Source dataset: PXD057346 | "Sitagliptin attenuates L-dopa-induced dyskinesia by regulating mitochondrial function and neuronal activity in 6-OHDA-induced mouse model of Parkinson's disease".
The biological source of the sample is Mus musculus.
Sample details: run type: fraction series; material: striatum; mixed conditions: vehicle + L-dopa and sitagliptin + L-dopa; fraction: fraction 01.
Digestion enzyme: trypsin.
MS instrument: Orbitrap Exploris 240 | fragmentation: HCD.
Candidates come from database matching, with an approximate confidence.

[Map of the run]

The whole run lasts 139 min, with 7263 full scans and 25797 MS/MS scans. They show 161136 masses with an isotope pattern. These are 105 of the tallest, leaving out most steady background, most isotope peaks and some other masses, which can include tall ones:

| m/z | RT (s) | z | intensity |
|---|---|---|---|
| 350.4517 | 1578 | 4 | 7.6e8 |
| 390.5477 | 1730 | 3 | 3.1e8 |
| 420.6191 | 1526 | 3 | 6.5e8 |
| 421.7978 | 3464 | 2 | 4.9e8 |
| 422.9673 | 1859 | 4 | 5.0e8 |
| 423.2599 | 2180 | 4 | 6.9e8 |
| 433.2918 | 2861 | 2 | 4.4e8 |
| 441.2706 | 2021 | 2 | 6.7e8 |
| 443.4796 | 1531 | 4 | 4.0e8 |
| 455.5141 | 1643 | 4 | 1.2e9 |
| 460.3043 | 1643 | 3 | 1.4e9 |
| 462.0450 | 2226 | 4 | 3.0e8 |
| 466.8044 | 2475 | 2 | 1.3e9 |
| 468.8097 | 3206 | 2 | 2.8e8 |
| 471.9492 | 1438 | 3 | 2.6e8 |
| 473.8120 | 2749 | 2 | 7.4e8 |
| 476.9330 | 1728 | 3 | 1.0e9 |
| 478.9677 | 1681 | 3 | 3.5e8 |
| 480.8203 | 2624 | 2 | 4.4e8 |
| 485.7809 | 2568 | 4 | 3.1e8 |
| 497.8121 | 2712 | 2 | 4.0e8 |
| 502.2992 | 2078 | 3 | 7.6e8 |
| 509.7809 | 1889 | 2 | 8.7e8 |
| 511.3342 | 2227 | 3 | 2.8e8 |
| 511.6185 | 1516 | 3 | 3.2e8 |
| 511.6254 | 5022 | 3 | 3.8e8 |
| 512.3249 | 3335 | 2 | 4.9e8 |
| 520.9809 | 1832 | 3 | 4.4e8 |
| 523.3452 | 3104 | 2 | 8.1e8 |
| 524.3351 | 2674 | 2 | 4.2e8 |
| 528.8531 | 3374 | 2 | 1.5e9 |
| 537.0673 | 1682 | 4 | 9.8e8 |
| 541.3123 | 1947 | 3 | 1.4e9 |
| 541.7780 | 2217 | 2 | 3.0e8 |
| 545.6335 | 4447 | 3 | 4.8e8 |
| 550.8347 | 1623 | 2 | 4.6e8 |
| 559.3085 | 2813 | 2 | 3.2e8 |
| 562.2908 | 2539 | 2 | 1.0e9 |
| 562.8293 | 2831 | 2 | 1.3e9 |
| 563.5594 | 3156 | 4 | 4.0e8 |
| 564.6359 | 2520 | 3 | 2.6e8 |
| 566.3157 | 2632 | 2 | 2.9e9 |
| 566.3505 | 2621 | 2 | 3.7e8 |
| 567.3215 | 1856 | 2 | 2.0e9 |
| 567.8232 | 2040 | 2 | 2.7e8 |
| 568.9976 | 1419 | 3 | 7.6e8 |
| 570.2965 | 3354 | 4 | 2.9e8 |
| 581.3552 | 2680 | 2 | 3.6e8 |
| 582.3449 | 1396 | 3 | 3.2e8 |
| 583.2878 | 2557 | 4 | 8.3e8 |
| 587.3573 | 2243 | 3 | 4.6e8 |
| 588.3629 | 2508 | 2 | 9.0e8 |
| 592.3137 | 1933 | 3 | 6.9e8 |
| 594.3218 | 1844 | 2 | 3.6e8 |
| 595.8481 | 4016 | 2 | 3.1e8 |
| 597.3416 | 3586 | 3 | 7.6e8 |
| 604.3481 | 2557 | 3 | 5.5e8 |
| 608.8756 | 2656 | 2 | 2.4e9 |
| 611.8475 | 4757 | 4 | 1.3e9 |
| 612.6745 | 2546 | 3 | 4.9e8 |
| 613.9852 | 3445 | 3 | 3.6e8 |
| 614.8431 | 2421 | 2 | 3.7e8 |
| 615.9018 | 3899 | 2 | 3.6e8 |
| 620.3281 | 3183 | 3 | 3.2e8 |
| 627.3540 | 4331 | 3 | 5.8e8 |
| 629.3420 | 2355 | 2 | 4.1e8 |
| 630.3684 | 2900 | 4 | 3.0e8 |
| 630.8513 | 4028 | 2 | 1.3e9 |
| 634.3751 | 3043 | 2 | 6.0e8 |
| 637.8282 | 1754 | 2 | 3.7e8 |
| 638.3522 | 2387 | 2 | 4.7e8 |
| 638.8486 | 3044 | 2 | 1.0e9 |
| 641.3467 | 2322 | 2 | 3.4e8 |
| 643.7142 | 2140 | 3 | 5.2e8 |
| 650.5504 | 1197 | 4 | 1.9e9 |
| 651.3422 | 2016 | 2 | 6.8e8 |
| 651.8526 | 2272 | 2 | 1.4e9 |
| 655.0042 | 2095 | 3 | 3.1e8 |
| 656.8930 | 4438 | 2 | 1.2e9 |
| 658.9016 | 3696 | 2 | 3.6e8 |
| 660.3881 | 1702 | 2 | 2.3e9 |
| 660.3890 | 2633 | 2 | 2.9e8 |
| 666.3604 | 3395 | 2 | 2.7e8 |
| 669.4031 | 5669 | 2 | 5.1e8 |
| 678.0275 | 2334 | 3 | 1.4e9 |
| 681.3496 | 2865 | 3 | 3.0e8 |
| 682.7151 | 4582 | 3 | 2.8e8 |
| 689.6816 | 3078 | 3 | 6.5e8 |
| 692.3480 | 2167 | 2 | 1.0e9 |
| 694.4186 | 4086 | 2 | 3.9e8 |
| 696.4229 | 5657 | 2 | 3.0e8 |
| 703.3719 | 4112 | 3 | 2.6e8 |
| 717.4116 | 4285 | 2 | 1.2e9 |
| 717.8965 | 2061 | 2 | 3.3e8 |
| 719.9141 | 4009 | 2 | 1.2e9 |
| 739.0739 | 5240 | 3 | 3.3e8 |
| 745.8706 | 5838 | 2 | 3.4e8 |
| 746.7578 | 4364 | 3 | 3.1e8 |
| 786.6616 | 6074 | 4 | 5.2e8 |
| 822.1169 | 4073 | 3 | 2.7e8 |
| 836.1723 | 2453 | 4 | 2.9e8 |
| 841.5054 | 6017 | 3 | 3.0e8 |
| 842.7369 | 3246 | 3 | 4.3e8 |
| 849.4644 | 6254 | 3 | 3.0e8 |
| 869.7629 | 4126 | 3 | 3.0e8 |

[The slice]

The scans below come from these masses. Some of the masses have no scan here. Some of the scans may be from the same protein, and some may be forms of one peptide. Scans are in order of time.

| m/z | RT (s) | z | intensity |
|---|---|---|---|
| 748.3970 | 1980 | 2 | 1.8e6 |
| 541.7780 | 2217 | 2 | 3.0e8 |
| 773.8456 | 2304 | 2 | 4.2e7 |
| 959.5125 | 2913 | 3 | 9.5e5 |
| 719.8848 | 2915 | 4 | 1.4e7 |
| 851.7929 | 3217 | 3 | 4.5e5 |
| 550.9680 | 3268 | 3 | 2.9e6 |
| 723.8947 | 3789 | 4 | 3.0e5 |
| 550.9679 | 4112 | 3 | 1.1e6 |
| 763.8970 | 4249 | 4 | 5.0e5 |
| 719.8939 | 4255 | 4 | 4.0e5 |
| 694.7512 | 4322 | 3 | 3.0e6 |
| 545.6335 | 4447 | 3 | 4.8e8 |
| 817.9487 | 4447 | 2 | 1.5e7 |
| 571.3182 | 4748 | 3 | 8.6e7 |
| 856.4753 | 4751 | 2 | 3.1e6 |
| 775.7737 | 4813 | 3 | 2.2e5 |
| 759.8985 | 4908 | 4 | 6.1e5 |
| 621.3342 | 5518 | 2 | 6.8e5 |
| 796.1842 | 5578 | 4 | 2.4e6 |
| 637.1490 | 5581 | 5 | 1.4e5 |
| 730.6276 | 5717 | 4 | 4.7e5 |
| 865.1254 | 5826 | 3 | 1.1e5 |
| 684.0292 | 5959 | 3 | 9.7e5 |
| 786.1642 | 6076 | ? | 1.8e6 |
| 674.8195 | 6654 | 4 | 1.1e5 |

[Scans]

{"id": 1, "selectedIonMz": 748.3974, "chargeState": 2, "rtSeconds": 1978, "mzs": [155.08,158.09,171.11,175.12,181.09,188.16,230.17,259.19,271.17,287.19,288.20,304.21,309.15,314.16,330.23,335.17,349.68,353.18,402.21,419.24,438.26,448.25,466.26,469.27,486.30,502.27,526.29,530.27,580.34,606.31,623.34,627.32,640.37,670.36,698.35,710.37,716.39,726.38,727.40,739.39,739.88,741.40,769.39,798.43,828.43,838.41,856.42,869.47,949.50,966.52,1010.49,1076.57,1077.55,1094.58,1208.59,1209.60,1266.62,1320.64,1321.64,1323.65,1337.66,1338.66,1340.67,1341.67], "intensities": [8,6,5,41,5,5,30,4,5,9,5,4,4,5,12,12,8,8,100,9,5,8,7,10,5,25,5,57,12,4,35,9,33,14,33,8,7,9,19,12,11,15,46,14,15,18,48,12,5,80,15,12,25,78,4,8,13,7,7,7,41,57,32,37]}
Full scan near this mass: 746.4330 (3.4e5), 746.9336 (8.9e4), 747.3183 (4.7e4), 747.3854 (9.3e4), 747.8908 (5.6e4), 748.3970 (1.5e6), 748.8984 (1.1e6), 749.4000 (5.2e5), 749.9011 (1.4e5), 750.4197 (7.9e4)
Fragment annotation:
175.12  y1 +R
288.20  y2 +L
486.30  y4 +PT
640.37  y6 +PG
727.40  y7 +S
798.43  y8 +A
869.47  y9 +A
966.52  y10 +P
1094.58  y11 +Q
1209.60  y12 +D
287.19  b1 +(tmt)-G
402.21  b2 +D
530.27  b3 +Q
627.32  b4 +P
698.35  b5 +A
769.39  b6 +A
856.42  b7 +S
1010.49  b9 +PG
1208.59  b11 +PT
158.09  y1-NH3
271.17  y2-NH3
469.27  y4-NH3
526.29  y5-NH3
623.34  y6-NH3
710.37  y7-NH3
949.50  y10-NH3
1076.57  y11-H2O
1077.55  y11-NH3
838.41  b7-H2O
259.19  a1
502.27  a3
670.36  a5
741.40  a6
828.43  a7
739.39  prec-H2O 2+
739.88  prec-NH3 2+
155.08  int PG
353.18  int PGPT
466.26  int PGPTL
230.17  tag ion
Candidates:
  (tmt)-GDQPAASPGPTLR (prob. 0.99)

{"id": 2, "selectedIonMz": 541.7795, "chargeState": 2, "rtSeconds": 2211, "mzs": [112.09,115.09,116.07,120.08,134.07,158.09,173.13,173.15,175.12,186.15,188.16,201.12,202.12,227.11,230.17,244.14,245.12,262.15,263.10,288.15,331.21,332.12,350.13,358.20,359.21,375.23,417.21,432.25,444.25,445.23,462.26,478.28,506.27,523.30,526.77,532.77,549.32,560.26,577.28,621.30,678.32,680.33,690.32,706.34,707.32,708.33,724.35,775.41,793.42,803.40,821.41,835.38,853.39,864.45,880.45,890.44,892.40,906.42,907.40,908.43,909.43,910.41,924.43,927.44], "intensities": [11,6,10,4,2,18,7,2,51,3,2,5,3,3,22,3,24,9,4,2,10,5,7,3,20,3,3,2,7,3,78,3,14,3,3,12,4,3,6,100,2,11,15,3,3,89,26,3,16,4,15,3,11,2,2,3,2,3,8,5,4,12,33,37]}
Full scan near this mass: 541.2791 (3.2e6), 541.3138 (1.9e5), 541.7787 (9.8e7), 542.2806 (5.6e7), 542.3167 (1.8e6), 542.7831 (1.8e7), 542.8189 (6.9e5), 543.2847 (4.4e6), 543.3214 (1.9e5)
Fragment annotation:
175.12  y1 +R
262.15  y2 +S
375.23  y3 +I
462.26  y4 +S
577.28  y5 +D
724.35  y6 +F
359.21  b1 +(tmt)-E
506.27  b2 +F
621.30  b3 +D
708.33  b4 +S
821.41  b5 +I
908.43  b6 +S
158.09  y1-NH3
244.14  y2-H2O
245.12  y2-NH3
358.20  y3-NH3
444.25  y4-H2O
445.23  y4-NH3
560.26  y5-NH3
706.34  y6-H2O
707.32  y6-NH3
690.32  b4-H2O
803.40  b5-H2O
890.44  b6-H2O
331.21  a1
478.28  a2
680.33  a4
793.42  a5
880.45  a6
532.77  prec-H2O 2+
173.13  int SI-CO
201.12  int SI
263.10  int FD
288.15  int SIS
332.12  int FDS-H2O
350.13  int FDS
112.09  immonium R-NH3
120.08  immonium F
230.17  tag ion
Candidates:
  (tmt)-EFDSISR (prob. 0.99)

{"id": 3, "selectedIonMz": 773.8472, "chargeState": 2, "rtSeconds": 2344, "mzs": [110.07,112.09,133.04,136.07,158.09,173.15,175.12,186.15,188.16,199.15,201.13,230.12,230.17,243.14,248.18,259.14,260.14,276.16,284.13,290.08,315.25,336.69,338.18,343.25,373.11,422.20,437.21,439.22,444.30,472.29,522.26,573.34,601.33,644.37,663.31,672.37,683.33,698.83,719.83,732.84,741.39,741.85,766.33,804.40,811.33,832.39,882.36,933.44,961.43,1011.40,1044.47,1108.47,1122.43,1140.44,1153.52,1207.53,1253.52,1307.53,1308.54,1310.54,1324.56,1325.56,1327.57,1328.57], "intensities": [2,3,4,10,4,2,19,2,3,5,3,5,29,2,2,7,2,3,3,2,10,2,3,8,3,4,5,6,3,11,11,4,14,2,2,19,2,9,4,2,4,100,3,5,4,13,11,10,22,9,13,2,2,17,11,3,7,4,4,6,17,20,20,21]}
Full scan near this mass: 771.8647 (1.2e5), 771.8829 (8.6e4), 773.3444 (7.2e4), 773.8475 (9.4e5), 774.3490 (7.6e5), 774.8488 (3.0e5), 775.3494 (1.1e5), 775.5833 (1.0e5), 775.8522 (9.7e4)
Fragment annotation:
175.12  y1 +R
276.16  y2 +T
439.22  y3 +Y
343.25  b1 +(tmt)-I
472.29  b2 +E
601.33  b3 +E
672.37  b4 +A
832.39  b5 +C(cam)
961.43  b6 +E
1108.47  b7 +M(ox)
158.09  y1-NH3
259.14  y2-NH3
422.20  y3-NH3
522.26  y4-CH4SO
811.33  y6-CH4SO
882.36  y7-CH4SO
1011.40  y8-CH4SO
1140.44  y9-CH4SO
1044.47  b7-CH4SO
1207.53  b8-CH4SO
1253.52  b8-H2O
315.25  a1
444.30  a2
573.34  a3
644.37  a4
804.40  a5
933.44  a6
741.85  prec-CH4SO 2+
112.09  immonium R-NH3
133.04  immonium C(cam)
136.07  immonium Y
230.17  tag ion
Candidates:
  (tmt)-IEEAC(cam)EM(ox)YTR (prob. 0.99)

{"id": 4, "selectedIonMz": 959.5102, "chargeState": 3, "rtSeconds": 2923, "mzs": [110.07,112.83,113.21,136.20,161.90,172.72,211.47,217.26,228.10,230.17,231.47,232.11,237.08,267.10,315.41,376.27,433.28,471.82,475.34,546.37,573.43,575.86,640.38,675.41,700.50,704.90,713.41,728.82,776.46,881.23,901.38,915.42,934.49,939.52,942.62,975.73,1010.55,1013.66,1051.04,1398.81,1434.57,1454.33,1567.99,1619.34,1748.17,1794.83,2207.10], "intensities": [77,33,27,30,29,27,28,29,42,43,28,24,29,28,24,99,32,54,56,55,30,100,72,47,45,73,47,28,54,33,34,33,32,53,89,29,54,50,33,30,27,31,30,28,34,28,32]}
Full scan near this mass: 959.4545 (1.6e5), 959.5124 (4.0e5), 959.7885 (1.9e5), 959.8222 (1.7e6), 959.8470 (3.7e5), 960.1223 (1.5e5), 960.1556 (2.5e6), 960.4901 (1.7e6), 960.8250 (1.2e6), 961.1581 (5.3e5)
Fragment annotation:
376.27  y1 +K(tmt)
475.34  y2 +V
546.37  y3 +A
675.41  y4 +E
776.46  y5 +T
939.52  y6 +Y
1010.55  y7 +A
700.50  b2 +(tmt)-K(tmt)L
942.62  b4 +LE
471.82  b4 2+
1013.66  b5 +A
575.86  b6 2+ +H
640.38  b7 2+ +E
704.90  b8 2+ +E
1051.04  b14 2+
267.10  int HE
110.07  immonium H
230.17  tag ion
Candidates:
  (tmt)-K(tmt)LLEAHEEQNSEAYTEAVK(tmt) (prob. 0.99)

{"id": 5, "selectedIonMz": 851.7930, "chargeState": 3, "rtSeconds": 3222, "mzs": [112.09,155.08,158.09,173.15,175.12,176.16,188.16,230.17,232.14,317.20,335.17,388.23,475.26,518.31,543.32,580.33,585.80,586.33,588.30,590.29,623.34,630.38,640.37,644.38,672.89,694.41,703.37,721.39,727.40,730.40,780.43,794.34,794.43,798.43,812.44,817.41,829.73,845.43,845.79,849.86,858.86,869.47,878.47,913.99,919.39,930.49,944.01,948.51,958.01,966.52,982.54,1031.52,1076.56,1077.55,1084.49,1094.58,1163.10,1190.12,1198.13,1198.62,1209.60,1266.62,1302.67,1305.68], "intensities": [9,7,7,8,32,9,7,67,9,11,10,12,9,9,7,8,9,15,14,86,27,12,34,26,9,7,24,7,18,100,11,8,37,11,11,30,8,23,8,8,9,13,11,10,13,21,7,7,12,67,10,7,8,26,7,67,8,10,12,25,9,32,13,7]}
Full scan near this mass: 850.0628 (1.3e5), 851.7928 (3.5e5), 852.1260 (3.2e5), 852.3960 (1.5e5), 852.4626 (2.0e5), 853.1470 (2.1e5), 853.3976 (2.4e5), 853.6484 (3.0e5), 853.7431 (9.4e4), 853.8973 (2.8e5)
Compared with scan 1, the neutral mass is about 1057.58 Da heavier. Shared peaks include that scan's y1, y6, y7, y8, y9, y10, y11 and y12.
Fragment annotation:
175.12  y1 +R
543.32  y5
640.37  y6 +P
727.40  y7 +S
798.43  y8 +A
869.47  y9 +A
966.52  y10 +P
1094.58  y11 +Q
1209.60  y12 +D
1266.62  y13 +G
812.44  y14 2+ +K(tmt)
982.54  y17 2+ +INL
317.20  b1 +(tmt)-S
388.23  b2 +A
475.26  b3 +S
590.29  b4 +D
703.37  b5 +I
817.41  b6 +N
930.49  b7 +L
644.38  b8 2+ +K(tmt)
672.89  b9 2+ +G
730.40  b10 2+ +D
794.43  b11 2+ +Q
878.47  b13 2+ +PA
913.99  b14 2+ +A
158.09  y1-NH3
623.34  y6-NH3
780.43  y8-H2O
1076.56  y11-H2O
1077.55  y11-NH3
721.39  b10-H2O 2+
948.51  b15-H2O 2+
845.79  prec-H2O 3+
155.08  int PG
112.09  immonium R-NH3
230.17  tag ion
Candidates:
  (tmt)-SASDINLK(tmt)GDQPAASPGPTLR (prob. 0.99)

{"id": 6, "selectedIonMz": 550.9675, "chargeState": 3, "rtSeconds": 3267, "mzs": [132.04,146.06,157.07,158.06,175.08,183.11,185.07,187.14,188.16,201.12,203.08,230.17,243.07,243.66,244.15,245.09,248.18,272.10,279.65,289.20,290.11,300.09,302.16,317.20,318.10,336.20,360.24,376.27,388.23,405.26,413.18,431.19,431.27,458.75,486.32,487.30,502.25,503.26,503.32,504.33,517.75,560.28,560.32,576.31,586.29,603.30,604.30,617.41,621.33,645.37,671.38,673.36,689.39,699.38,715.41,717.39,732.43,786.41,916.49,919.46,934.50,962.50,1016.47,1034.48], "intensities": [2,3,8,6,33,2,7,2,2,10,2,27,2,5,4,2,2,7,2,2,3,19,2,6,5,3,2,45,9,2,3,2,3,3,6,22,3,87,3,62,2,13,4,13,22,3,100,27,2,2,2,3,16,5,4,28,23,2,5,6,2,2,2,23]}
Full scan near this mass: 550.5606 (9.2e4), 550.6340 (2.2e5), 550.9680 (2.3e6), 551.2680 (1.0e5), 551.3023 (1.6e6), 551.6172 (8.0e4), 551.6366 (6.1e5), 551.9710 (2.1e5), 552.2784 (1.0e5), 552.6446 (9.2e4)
Fragment annotation:
376.27  y1 +K(tmt)
504.33  y2 +Q
617.41  y3 +I
732.43  y4 +D
934.50  y5 +W(ox)
317.20  b1 +(tmt)-S
388.23  b2 +A
503.26  b3 +D
604.30  b4 +T
717.39  b5 +L
919.46  b6 +W(ox)
1034.48  b7 +D
486.32  y2-H2O
487.30  y2-NH3
244.15  y2-NH3 2+
715.41  y4-NH3
916.49  y5-H2O
458.75  y5-H2O 2+
586.29  b4-H2O
699.38  b5-H2O
1016.47  b7-H2O
289.20  a1
360.24  a2
576.31  a4
689.39  a5
290.11  int W(ox)D-CO
318.10  int W(ox)D
431.19  int LW(ox)D
230.17  tag ion
Candidates:
  (tmt)-SADTLW(ox)DIQK(tmt) (prob. 0.90)

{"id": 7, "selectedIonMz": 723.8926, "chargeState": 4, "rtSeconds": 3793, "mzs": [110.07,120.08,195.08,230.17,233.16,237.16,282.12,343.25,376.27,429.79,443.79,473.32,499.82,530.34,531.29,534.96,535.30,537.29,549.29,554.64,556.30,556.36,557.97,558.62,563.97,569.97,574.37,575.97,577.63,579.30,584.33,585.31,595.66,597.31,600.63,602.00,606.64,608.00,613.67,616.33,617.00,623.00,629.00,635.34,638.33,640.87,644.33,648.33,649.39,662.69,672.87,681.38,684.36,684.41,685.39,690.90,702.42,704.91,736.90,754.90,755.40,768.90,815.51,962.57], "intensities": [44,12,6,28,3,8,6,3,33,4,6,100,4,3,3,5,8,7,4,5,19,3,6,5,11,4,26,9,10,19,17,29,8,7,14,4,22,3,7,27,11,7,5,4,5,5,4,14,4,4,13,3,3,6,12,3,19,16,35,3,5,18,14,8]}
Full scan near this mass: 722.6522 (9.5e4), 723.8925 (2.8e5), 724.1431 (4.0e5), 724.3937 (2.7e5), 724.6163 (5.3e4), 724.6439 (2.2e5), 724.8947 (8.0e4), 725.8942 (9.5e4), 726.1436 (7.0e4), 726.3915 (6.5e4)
Fragment annotation:
376.27  y1 +K(tmt)
473.32  y2 +P
237.16  y2 2+
574.37  y3 +T
702.42  y4 +Q
815.51  y5 +L
962.57  y6 +F
638.33  y18 4+
343.25  b1 +(tmt)-L
443.79  b4 2+ +K(tmt)GE
648.33  b7 2+ +M(ox)M(ox)D
768.90  b9 2+ +LQ
558.62  b10 3+ +H
577.63  b11 3+ +G
606.64  b12 3+ +S
644.33  b13 3+ +L
556.36  y3-H2O
684.41  y4-H2O
685.39  y4-NH3
195.08  int HG
282.12  int HGS
110.07  immonium H
120.08  immonium F
230.17  tag ion
Candidates:
  (tmt)-LK(tmt)GEM(ox)M(ox)DLQHGSLFLQTPK(tmt) (prob. 0.99)

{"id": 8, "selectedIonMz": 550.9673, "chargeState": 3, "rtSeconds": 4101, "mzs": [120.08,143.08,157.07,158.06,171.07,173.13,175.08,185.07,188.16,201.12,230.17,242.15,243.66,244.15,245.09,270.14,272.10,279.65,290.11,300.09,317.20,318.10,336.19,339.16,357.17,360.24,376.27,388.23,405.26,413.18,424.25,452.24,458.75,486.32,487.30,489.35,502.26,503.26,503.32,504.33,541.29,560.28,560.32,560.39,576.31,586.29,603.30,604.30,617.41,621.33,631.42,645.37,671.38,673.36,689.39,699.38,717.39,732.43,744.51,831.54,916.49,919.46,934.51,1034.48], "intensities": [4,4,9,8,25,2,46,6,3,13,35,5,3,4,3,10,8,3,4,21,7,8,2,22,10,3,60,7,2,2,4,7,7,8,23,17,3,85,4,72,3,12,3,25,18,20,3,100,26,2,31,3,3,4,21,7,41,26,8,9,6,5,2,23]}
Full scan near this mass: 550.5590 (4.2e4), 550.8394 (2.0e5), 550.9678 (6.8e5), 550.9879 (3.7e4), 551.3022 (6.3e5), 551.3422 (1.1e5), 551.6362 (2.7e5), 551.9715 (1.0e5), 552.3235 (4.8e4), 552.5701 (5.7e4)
Same precursor as scan 6, but 14 min later. Shared peaks include scan 6's b5, b6, b7, y1, y2, y3, y4 and y5.
Fragment annotation:
376.27  y1 +K(tmt)
504.33  y2 +Q
617.41  y3 +I
732.43  y4 +D
934.51  y5 +W(ox)
317.20  b1 +(tmt)-S
388.23  b2 +A
503.26  b3 +D
604.30  b4 +T
717.39  b5 +L
919.46  b6 +W(ox)
1034.48  b7 +D
486.32  y2-H2O
487.30  y2-NH3
244.15  y2-NH3 2+
916.49  y5-H2O
458.75  y5-H2O 2+
586.29  b4-H2O
699.38  b5-H2O
360.24  a2
576.31  a4
689.39  a5
242.15  int IQ
290.11  int W(ox)D-CO
318.10  int W(ox)D
357.17  int DIQ
230.17  tag ion
Candidates:
  (tmt)-SADTLW(ox)DIQK(tmt) (prob. 0.90)

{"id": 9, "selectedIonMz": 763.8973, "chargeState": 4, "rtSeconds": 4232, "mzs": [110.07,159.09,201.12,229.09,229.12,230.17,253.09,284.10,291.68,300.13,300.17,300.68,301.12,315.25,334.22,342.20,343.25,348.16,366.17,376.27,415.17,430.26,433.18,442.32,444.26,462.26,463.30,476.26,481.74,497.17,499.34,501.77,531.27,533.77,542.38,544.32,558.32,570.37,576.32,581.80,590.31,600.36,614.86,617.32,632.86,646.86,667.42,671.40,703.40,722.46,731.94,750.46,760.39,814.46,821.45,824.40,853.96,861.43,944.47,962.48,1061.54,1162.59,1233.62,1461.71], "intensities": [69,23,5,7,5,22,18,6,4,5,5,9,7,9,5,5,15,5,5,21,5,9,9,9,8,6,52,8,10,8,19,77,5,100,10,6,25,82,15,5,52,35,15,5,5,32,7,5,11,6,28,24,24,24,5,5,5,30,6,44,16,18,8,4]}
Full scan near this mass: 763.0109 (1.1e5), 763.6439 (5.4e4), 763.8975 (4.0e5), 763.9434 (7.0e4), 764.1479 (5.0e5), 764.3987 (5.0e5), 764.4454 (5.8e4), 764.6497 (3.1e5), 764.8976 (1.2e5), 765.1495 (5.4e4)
Fragment annotation:
376.27  y1 +K(tmt)
463.30  y2 +S
600.36  y3 +H
300.68  y3 2+
760.39  y4 +C(cam)
861.43  y5 +T
962.48  y6 +T
481.74  y6 2+
1061.54  y7 +V
531.27  y7 2+
1162.59  y8 +T
581.80  y8 2+
1233.62  y9 +A
617.32  y9 2+
1461.71  y11 +NN
824.40  y12 2+ +W
343.25  b1 +(tmt)-I
442.32  b2 +V
499.34  b3 +G
570.37  b4 +A
667.42  b5 +P
814.46  b6 +M(ox)
476.26  b7 2+ +H
533.77  b8 2+ +D
590.31  b9 2+ +L
646.86  b10 2+ +L
703.40  b11 2+ +L
291.68  y3-H2O 2+
944.47  y6-H2O
750.46  b6-CH4SO
315.25  a1
542.38  a4
201.12  int TV
229.09  int NN
229.12  int DL
253.09  int HD
300.13  int NNA
300.17  int LW
301.12  int WN
342.20  int DLL
366.17  int HDL
415.17  int WNN
497.17  int PM(ox)HD
110.07  immonium H
159.09  immonium W
230.17  tag ion
Candidates:
  (tmt)-IVGAPM(ox)HDLLLWNNATVTTC(cam)HSK(tmt) (prob. 0.99)

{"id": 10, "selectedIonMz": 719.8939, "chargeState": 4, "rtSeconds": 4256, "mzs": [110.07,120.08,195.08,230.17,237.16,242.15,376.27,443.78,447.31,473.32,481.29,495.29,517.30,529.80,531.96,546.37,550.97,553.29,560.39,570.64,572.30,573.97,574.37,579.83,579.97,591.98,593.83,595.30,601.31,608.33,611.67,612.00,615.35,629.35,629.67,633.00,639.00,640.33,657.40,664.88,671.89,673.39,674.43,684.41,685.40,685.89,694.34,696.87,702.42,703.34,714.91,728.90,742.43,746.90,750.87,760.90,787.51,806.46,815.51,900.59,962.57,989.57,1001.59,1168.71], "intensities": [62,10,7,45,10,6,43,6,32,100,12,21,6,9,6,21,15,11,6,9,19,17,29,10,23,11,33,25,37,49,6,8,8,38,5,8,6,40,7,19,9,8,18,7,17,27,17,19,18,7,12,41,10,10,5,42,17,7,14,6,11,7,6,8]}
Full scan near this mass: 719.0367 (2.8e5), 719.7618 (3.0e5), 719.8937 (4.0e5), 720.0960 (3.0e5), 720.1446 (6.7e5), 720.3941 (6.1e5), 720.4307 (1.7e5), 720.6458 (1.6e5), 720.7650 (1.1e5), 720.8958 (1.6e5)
Compared with scan 7, the neutral mass is about 15.99 Da lighter. Recurring here: scan 7's b4 2+, y1, y2, y2 2+, y3, y4, y5 and y6. Shifted by that mass, divided by the ion's charge: scan 7's b7 2+ to 640.33, b9 2+ to 760.90, b10 3+ to 553.29, b11 3+ to 572.30, b12 3+ to 601.31.
Fragment annotation:
376.27  y1 +K(tmt)
473.32  y2 +P
237.16  y2 2+
574.37  y3 +T
702.42  y4 +Q
815.51  y5 +L
962.57  y6 +F
443.78  b4 2+
517.30  b5 2+ +M(ox)
640.33  b7 2+ +MD
696.87  b8 2+ +L
760.90  b9 2+ +Q
553.29  b10 3+ +H
572.30  b11 3+ +G
601.31  b12 3+ +S
639.00  b13 3+ +L
684.41  y4-H2O
685.40  y4-NH3
195.08  int HG
242.15  int LQ
110.07  immonium H
120.08  immonium F
230.17  tag ion
Candidates:
  (tmt)-LK(tmt)GEM(ox)MDLQHGSLFLQTPK(tmt) (prob. 0.90)
  (tmt)-LK(tmt)GEMM(ox)DLQHGSLFLQTPK(tmt) (prob. 0.05)
The doubt is over which residue is modified.

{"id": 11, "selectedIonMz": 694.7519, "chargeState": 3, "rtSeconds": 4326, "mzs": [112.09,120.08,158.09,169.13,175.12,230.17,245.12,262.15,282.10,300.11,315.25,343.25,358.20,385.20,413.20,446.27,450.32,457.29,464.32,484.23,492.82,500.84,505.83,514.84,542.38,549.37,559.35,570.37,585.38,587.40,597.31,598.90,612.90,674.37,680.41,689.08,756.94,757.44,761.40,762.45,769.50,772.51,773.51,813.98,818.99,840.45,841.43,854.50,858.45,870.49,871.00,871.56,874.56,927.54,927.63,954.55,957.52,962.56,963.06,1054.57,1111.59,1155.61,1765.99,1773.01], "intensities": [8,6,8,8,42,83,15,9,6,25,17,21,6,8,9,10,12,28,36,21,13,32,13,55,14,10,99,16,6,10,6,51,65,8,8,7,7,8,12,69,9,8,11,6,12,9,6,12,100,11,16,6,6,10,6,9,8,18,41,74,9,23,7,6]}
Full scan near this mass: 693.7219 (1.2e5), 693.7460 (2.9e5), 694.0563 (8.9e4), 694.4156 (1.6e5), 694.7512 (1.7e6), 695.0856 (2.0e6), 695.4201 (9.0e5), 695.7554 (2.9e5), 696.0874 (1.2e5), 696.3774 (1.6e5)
Fragment annotation:
175.12  y1 +R
262.15  y2 +S
446.27  y4 +AI
559.35  y5 +I
674.37  y6 +D
761.40  y7 +S
858.45  y8 +P
957.52  y9 +V
1054.57  y10 +P
1155.61  y11 +T
756.94  y12 2+ +K(tmt)
870.49  y14 2+ +NL
343.25  b1 +(tmt)-L
457.29  b2 +N
570.37  b3 +L
927.63  b4 +K(tmt)
464.32  b4 2+
514.84  b5 2+ +T
612.90  b7 2+ +PV
762.45  b10 2+ +PSD
818.99  b11 2+ +I
158.09  y1-NH3
245.12  y2-NH3
358.20  y3-NH3
840.45  y8-H2O
841.43  y8-NH3
505.83  b5-H2O 2+
315.25  a1
542.38  a3
689.08  prec-NH3 3+
282.10  int PSD-H2O
300.11  int PSD
413.20  int PSDI
484.23  int PSDIA
585.38  int NLK(tmt)
597.31  int PSDIAI
112.09  immonium R-NH3
230.17  tag ion
757.44  y12 2+ 13C
871.00  y14 2+ 13C
Candidates:
  (tmt)-LNLK(tmt)TPVPSDIAISR (prob. 0.99)

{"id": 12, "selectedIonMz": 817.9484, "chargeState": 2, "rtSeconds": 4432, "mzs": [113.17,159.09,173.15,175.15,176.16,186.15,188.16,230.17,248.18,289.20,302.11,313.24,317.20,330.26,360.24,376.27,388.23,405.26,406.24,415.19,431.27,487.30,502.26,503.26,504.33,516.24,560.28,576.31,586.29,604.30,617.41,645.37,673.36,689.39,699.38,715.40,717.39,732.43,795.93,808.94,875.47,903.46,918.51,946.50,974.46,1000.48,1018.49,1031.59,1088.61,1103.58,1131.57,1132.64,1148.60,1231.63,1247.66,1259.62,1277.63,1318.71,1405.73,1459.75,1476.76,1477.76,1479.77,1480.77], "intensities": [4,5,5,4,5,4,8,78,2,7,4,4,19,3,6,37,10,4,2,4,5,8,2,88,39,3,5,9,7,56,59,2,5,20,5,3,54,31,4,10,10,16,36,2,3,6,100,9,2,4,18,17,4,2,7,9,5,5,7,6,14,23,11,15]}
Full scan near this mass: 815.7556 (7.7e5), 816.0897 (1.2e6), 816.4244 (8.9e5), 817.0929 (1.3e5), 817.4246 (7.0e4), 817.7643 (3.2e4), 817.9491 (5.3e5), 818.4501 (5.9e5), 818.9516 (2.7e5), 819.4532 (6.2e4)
Against scan 8, this peptide measures about 16.00 Da lighter. Shared peaks include scan 8's b2, b3, b4, b5, y1, y2, y3 and y4. Moved by the same mass: that scan's b6 to 903.46, b7 to 1018.49, y5 to 918.51.
Fragment annotation:
376.27  y1 +K(tmt)
504.33  y2 +Q
617.41  y3 +I
732.43  y4 +D
918.51  y5 +W
1031.59  y6 +L
1132.64  y7 +T
1247.66  y8 +D
1318.71  y9 +A
317.20  b1 +(tmt)-S
388.23  b2 +A
503.26  b3 +D
604.30  b4 +T
717.39  b5 +L
903.46  b6 +W
1018.49  b7 +D
1131.57  b8 +I
1259.62  b9 +Q
487.30  y2-NH3
715.40  y4-NH3
586.29  b4-H2O
699.38  b5-H2O
1000.48  b7-H2O
289.20  a1
360.24  a2
576.31  a4
689.39  a5
875.47  a6
1103.58  a8
1231.63  a9
808.94  prec-H2O 2+
302.11  int WD
415.19  int LWD
516.24  int DTLW
159.09  immonium W
230.17  tag ion
Candidates:
  (tmt)-SADTLWDIQK(tmt) (prob. 0.99)

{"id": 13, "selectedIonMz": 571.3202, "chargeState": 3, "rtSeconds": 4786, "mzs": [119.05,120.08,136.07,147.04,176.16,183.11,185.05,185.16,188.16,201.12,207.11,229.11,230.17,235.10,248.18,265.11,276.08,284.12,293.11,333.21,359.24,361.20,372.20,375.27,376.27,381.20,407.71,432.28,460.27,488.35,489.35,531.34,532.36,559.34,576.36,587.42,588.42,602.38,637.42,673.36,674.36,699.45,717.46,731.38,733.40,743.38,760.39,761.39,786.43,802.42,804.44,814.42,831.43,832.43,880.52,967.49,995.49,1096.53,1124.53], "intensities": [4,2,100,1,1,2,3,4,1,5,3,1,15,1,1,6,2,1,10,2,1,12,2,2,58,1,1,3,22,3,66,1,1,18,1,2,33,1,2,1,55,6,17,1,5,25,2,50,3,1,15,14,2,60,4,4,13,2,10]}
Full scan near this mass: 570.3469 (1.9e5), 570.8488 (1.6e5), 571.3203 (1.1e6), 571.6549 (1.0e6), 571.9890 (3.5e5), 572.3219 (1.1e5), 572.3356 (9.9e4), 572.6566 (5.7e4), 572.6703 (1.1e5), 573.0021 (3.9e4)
Fragment annotation:
376.27  y1 +K(tmt)
489.35  y2 +I
588.42  y3 +V
717.46  y4 +E
880.52  y5 +Y
361.20  b1 +(tmt)-M
460.27  b2 +V
559.34  b3 +V
674.36  b4 +D
761.39  b5 +S
832.43  b6 +A
995.49  b7 +Y
1124.53  b8 +E
359.24  y1-NH3
699.45  y4-H2O
743.38  b5-H2O
814.42  b6-H2O
333.21  a1
432.28  a2
531.34  a3
733.40  a5
804.44  a6
967.49  a7
1096.53  a8
201.12  int EV-CO
207.11  int AY-CO
229.11  int EV
235.10  int AY
265.11  int YE-CO
293.11  int YE
136.07  immonium Y
230.17  tag ion
Candidates:
  (tmt)-MVVDSAYEVIK(tmt) (prob. 0.99)

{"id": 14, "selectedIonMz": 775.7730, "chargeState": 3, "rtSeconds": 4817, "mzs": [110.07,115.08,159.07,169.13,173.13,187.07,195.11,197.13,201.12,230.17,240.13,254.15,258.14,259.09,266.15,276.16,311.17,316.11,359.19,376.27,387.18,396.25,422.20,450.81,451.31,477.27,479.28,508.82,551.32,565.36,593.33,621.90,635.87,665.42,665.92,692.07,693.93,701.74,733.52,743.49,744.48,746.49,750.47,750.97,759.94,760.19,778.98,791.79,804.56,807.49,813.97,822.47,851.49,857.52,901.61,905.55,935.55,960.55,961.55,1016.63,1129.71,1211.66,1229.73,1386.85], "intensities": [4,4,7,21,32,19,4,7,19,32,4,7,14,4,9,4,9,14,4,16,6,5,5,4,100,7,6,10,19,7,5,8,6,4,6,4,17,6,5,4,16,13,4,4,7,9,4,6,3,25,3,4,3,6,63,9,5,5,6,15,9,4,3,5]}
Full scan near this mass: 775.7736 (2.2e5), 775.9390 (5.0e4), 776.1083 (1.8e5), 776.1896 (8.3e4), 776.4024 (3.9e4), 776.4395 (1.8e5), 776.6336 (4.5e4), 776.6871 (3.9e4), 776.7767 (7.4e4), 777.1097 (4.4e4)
Fragment annotation:
376.27  y1 +K(tmt)
733.52  y2 +K(tmt)
804.56  y3 +A
901.61  y4 +P
451.31  y4 2+
1016.63  y5 +D
508.82  y5 2+
1129.71  y6 +L
565.36  y6 2+
621.90  y7 2+ +L
665.42  y8 2+ +S
1386.85  y9 +G
693.93  y9 2+
750.47  y10 2+ +L
778.98  y11 2+ +G
807.49  y12 2+ +G
905.55  y14 2+ +PV
201.12  b2 +SL
258.14  b3 +G
387.18  b4 +E
961.55  y15-NH3 2+
240.13  b3-H2O
173.13  a2
359.19  a4
159.07  int GE-CO
169.13  int PV-CO
187.07  int GE
197.13  int PV
254.15  int PVG
259.09  int EE
311.17  int PVGG
316.11  int GEE
230.17  tag ion
665.92  y8 2+ 13C
750.97  y10 2+ 13C
Candidates:
  SLGEEPVGGLGSLLDPAK(tmt)K(tmt) (prob. 0.99)

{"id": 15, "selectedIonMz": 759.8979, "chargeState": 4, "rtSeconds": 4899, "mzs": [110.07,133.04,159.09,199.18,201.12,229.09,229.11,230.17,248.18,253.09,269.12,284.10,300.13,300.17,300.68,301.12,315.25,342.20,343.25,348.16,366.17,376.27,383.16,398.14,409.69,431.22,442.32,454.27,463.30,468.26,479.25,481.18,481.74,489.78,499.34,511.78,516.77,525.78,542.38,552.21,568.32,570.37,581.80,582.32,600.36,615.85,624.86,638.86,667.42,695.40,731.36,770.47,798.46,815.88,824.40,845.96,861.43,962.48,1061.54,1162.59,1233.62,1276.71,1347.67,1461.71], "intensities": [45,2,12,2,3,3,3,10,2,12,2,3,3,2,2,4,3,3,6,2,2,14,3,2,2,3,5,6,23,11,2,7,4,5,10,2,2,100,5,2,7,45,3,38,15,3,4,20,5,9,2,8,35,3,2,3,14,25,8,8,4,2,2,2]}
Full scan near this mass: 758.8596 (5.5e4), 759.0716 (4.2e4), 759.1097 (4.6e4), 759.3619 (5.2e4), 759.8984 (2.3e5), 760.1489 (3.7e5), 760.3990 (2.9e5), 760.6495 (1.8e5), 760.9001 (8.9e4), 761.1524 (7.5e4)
Against scan 9, this peptide measures about 16.00 Da lighter. The peaks in common include that scan's y6, y6 2+, y7, y8, y8 2+, y9, y11 and y12 2+. Shifted by that mass, divided by the ion's charge: that scan's b6 to 798.46, b7 2+ to 468.26, b8 2+ to 525.78, b9 2+ to 582.32, b10 2+ to 638.86.
Fragment annotation:
376.27  y1 +K(tmt)
463.30  y2 +S
600.36  y3 +H
300.68  y3 2+
861.43  y5 +TC(cam)
431.22  y5 2+
962.48  y6 +T
481.74  y6 2+
1061.54  y7 +V
1162.59  y8 +T
581.80  y8 2+
1233.62  y9 +A
1347.67  y10 +N
1461.71  y11 +N
731.36  y11 2+
824.40  y12 2+ +W
343.25  b1 +(tmt)-I
442.32  b2 +V
499.34  b3 +G
570.37  b4 +A
667.42  b5 +P
798.46  b6 +M
468.26  b7 2+ +H
525.78  b8 2+ +D
582.32  b9 2+ +L
1276.71  b10 +L
638.86  b10 2+
695.40  b11 2+ +L
815.88  y12-NH3 2+
516.77  b8-H2O 2+
315.25  a1
542.38  a4
770.47  a6
201.12  int TV
229.09  int NN
229.11  int DL
253.09  int HD
300.13  int NNA
300.17  int LW
301.12  int WN
342.20  int DLL
366.17  int HDL
479.25  int HDLL
481.18  int PMHD
110.07  immonium H
133.04  immonium C(cam)
159.09  immonium W
230.17  tag ion
Candidates:
  (tmt)-IVGAPMHDLLLWNNATVTTC(cam)HSK(tmt) (prob. 0.99)

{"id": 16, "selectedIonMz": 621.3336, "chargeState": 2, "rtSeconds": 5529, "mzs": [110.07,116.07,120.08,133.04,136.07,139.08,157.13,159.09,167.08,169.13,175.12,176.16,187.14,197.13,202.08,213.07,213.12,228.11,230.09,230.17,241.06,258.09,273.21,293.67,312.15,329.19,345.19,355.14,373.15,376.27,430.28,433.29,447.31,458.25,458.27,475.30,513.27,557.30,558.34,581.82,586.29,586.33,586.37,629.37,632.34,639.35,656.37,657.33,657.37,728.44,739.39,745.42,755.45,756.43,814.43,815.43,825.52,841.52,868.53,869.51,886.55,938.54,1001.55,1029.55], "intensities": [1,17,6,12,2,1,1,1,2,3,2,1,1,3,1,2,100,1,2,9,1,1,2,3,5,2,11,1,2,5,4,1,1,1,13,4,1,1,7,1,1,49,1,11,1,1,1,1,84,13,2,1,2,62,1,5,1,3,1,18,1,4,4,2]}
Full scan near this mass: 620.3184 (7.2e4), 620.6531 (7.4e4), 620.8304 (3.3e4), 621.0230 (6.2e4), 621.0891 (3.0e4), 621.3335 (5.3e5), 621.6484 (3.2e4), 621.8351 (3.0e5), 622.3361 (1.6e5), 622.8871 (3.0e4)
Fragment annotation:
116.07  y1 +P
213.12  y2 +P
373.15  y3 +C(cam)
345.19  b1 +(tmt)-D
458.27  b2 +L
586.33  b3 +Q
657.37  b4 +A
756.43  b5 +V
869.51  b6 +L
1029.55  b7 +C(cam)
355.14  y3-H2O
639.35  b4-H2O
430.28  a2
558.34  a3
629.37  a4
728.44  a5
841.52  a6
1001.55  a7
230.09  int C(cam)P-CO
258.09  int C(cam)P
133.04  immonium C(cam)
230.17  tag ion
Candidates:
  (tmt)-DLQAVLC(cam)PP (prob. 0.99)

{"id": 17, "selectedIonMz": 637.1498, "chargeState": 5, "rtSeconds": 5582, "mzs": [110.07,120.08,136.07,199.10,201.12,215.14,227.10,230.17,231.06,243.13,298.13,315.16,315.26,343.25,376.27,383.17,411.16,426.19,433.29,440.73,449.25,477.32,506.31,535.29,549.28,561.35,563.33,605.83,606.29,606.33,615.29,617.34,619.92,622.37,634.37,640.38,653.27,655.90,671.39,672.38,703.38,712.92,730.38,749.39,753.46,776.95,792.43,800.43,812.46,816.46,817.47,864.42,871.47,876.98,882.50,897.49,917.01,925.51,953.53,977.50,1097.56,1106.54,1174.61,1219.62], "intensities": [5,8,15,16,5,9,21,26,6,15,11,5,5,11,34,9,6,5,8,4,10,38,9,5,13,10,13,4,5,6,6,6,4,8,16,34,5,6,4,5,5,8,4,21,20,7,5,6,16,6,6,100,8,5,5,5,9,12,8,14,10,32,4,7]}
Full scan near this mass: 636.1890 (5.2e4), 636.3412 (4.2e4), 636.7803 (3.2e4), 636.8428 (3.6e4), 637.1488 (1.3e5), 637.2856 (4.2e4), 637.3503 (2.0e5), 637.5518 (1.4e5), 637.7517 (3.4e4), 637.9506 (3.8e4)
Fragment annotation:
376.27  y1 +K(tmt)
477.32  y2 +T
640.38  y3 +Y
753.46  y4 +I
882.50  y5 +E
953.53  y6 +A
655.90  y7 2+ +K(tmt)
712.92  y8 2+ +N
776.95  y9 2+ +Q
812.46  y10 2+ +A
876.98  y11 2+ +E
925.51  y12 2+ +P
617.34  y12 3+
343.25  b1 +(tmt)-I
506.31  b2 +Y
563.33  b3 +G
634.37  b4 +A
749.39  b5 +D
864.42  b6 +D
977.50  b7 +I
1106.54  b8 +E
1219.62  b9 +L
622.37  y3-H2O
917.01  y12-NH3 2+
315.26  a1
199.10  int PE-CO
215.14  int IE-CO
227.10  int PE
231.06  int DD
243.13  int IE
298.13  int PEA
426.19  int PEAQ
671.39  int AQNK(tmt)
672.38  int NK(tmt)AE
897.49  int PEAQNK(tmt)
136.07  immonium Y
230.17  tag ion
Candidates:
  (tmt)-IYGADDIELLPEAQNK(tmt)AEIYTK(tmt) (prob. 0.99)

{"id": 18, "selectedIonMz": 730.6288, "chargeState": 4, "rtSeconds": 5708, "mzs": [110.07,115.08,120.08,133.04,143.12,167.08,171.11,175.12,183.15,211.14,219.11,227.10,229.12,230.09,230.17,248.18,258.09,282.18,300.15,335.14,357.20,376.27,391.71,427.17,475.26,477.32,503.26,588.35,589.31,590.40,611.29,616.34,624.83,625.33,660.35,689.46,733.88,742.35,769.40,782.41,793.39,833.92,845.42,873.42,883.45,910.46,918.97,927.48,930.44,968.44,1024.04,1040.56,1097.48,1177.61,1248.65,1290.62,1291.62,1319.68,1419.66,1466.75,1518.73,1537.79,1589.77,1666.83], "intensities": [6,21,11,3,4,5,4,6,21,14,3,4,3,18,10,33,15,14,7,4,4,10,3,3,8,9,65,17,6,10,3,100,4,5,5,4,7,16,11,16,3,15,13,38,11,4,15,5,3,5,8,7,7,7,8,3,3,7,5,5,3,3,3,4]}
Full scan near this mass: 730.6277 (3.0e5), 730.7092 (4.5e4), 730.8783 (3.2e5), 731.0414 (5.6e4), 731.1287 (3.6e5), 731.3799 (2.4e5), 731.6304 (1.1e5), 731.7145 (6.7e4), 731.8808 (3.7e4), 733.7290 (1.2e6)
Fragment annotation: none
Candidates: unidentified

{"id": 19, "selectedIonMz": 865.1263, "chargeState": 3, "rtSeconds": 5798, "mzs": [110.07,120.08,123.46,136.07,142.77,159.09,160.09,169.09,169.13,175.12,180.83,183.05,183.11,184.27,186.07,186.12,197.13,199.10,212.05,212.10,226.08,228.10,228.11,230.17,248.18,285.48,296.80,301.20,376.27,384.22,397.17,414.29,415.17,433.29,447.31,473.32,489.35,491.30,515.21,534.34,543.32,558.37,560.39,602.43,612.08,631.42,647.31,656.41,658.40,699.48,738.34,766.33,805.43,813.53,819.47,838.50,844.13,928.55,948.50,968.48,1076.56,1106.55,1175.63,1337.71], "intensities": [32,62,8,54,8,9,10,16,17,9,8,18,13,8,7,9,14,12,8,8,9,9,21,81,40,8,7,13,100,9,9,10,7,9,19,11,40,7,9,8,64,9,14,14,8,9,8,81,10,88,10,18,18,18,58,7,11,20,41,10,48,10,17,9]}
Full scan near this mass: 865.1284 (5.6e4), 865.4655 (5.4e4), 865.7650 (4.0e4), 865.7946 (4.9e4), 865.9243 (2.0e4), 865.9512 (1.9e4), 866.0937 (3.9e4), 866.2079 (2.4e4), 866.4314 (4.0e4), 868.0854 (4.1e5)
Fragment annotation:
376.27  y1 +K(tmt)
489.35  y2 +L
602.43  y3 +L
699.48  y4 +P
813.53  y5 +N
928.55  y6 +D
301.20  b1 +(tmt)-A
414.29  b2 +I
543.32  b3 +E
656.41  b4 +I
819.47  b5 +Y
948.50  b6 +E
1076.56  b7 +Q
1175.63  b8 +V
212.10  int NP
136.07  immonium Y
230.17  tag ion
Candidates:
  (tmt)-AIEIYEQVGANTM(ox)DNPLLK(tmt) (prob. 0.99)

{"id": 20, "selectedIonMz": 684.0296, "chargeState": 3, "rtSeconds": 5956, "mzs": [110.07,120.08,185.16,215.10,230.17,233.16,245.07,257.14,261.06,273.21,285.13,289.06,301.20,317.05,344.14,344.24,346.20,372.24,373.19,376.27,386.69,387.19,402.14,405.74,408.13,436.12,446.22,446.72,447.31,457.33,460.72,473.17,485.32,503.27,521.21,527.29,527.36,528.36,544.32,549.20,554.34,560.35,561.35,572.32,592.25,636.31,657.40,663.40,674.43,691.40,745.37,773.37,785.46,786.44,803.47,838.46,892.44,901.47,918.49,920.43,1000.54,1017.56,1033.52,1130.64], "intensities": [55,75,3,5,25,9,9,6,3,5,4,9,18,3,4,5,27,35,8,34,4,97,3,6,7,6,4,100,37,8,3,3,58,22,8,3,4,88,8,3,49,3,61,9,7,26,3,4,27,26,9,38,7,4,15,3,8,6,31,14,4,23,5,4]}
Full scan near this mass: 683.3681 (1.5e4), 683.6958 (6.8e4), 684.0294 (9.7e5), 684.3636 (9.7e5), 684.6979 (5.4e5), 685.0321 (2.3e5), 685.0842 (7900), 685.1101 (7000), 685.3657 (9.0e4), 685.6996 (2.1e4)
Fragment annotation:
376.27  y1 +K(tmt)
447.31  y2 +A
561.35  y3 +N
674.43  y4 +L
803.47  y5 +E
918.49  y6 +D
1017.56  y7 +V
1130.64  y8 +I
301.20  b1 +(tmt)-A
372.24  b2 +A
485.32  b3 +L
636.31  b4 +C(triox)
773.37  b5 +H
387.19  b5 2+
920.43  b6 +F
460.72  b6 2+
1033.52  b7 +I
745.37  b11 2+
544.32  y3-NH3
657.40  y4-NH3
785.46  y5-H2O
786.44  y5-NH3
901.47  y6-NH3
1000.54  y7-NH3
273.21  a1
344.24  a2
457.33  a3
892.44  a6
215.10  int VD
245.07  int DE
257.14  int HF-CO
261.06  int C(triox)H-CO
285.13  int HF
289.06  int C(triox)H
344.14  int VDE
402.14  int LC(triox)H
436.12  int C(triox)HF
473.17  int ALC(triox)H
549.20  int LC(triox)HF
110.07  immonium H
120.08  immonium F
230.17  tag ion
Candidates:
  (tmt)-AALC(triox)HFIVDELNAK(tmt) (prob. 0.90)

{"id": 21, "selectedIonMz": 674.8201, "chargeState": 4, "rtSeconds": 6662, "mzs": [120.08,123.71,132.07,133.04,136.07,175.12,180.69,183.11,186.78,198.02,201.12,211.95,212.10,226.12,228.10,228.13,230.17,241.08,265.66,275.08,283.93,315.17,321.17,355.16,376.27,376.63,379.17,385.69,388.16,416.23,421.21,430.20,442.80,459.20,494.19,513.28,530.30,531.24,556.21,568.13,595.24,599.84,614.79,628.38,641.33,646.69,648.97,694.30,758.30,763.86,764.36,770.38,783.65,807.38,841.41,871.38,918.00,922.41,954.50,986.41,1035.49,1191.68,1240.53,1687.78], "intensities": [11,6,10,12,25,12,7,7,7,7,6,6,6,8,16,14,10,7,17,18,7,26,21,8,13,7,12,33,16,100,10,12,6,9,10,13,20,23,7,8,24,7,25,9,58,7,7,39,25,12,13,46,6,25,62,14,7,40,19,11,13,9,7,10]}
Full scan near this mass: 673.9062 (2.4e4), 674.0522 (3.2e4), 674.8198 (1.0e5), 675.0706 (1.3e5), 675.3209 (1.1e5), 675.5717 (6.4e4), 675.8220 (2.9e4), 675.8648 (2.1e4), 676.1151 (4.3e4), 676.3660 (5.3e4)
Fragment annotation:
175.12  y1 +R
379.17  y3 +M(ox)G
494.19  y4 +D
595.24  y5 +T
758.30  y6 +Y
871.38  y7 +I
986.41  y8 +D
416.23  b2 +(tmt)-AD
513.28  b3 +P
641.33  b4 +Q
770.38  b5 +E
841.41  b6 +A
954.50  b7 +I
315.17  y3-CH4SO
430.20  y4-CH4SO
531.24  y5-CH4SO
694.30  y6-CH4SO
807.38  y7-CH4SO
922.41  y8-CH4SO
1035.49  y9-CH4SO
226.12  int PQ
228.13  int IN
275.08  int NC(cam)
355.16  int PQE
388.16  int INC(cam)
459.20  int AINC(cam)
133.04  immonium C(cam)
136.07  immonium Y
230.17  tag ion
Candidates:
  (tmt)-ADPQEAINC(cam)LNAAIDIYTDM(ox)GR (prob. 0.99)

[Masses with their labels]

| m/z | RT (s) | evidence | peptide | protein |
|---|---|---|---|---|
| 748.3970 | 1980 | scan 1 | (tmt)-GDQPAASPGPTLR | Shank3 |
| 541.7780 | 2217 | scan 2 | (tmt)-EFDSISR | Napb |
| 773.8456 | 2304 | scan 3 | (tmt)-IEEAC(cam)EM(ox)YTR | Napb |
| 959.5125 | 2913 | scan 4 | (tmt)-K(tmt)LLEAHEEQNSEAYTEAVK(tmt) | Napb |
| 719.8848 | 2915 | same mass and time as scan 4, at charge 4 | (tmt)-K(tmt)LLEAHEEQNSEAYTEAVK(tmt) | Napb |
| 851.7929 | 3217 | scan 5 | (tmt)-SASDINLK(tmt)GDQPAASPGPTLR | Shank3 |
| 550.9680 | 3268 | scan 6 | (tmt)-SADTLW(ox)DIQK(tmt) | Ldhb |
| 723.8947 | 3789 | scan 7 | (tmt)-LK(tmt)GEM(ox)M(ox)DLQHGSLFLQTPK(tmt) | Ldhb |
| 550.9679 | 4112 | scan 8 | (tmt)-SADTLW(ox)DIQK(tmt) | Ldhb |
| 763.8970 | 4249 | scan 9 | (tmt)-IVGAPM(ox)HDLLLWNNATVTTC(cam)HSK(tmt) | Mthfd1 |
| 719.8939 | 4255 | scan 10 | (tmt)-LK(tmt)GEM(ox)MDLQHGSLFLQTPK(tmt) (site uncertain) | Ldhb |
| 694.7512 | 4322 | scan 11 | (tmt)-LNLK(tmt)TPVPSDIAISR | Mthfd1 |
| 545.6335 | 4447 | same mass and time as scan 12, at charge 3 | (tmt)-SADTLWDIQK(tmt) | Ldhb |
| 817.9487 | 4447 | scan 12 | (tmt)-SADTLWDIQK(tmt) | Ldhb |
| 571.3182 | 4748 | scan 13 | (tmt)-MVVDSAYEVIK(tmt) | Ldhb |
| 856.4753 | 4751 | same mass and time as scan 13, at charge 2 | (tmt)-MVVDSAYEVIK(tmt) | Ldhb |
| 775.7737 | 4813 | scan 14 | SLGEEPVGGLGSLLDPAK(tmt)K(tmt) | Shank3 |
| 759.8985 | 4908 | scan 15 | (tmt)-IVGAPMHDLLLWNNATVTTC(cam)HSK(tmt) | Mthfd1 |
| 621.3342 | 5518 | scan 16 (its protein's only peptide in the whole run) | (tmt)-DLQAVLC(cam)PP | Dennd6b (rests on one peptide) |
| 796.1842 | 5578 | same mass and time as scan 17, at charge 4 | (tmt)-IYGADDIELLPEAQNK(tmt)AEIYTK(tmt) | Mthfd1 |
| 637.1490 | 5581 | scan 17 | (tmt)-IYGADDIELLPEAQNK(tmt)AEIYTK(tmt) | Mthfd1 |
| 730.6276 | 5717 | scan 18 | unlabelled | - |
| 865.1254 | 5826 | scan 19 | (tmt)-AIEIYEQVGANTM(ox)DNPLLK(tmt) | Napb |
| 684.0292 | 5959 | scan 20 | (tmt)-AALC(triox)HFIVDELNAK(tmt) | Napb |
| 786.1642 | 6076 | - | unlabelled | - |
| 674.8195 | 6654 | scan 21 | (tmt)-ADPQEAINC(cam)LNAAIDIYTDM(ox)GR | Napb |

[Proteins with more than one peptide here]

- Scans 1, 5 and 14: 3 peptides of SH3 and multiple ankyrin repeat domains protein 3 (Shank3, Q4ACU6). These scans cover residues 373-393 and 1510-1528 of its 1730 residues.
- Scans 2, 3, 4, 19, 20 and 21: 6 peptides of Beta-soluble NSF attachment protein (Napb, P28663). These scans cover residues 38-47, 95-116, 181-199, 209-222 and 246-271 of its 298 residues.
- Scans 6, 7, 8, 10, 12 and 13: 3 peptides of L-lactate dehydrogenase B chain (Ldhb, P16125). These scans cover residues 59-77, 234-244 and 320-329 of its 334 residues.
- Scans 9, 11, 15 and 17: 3 peptides of C-1-tetrahydrofolate synthase, cytoplasmic (Mthfd1, Q922D8). These scans cover residues 176-198, 310-324 and 833-854 of its 935 residues.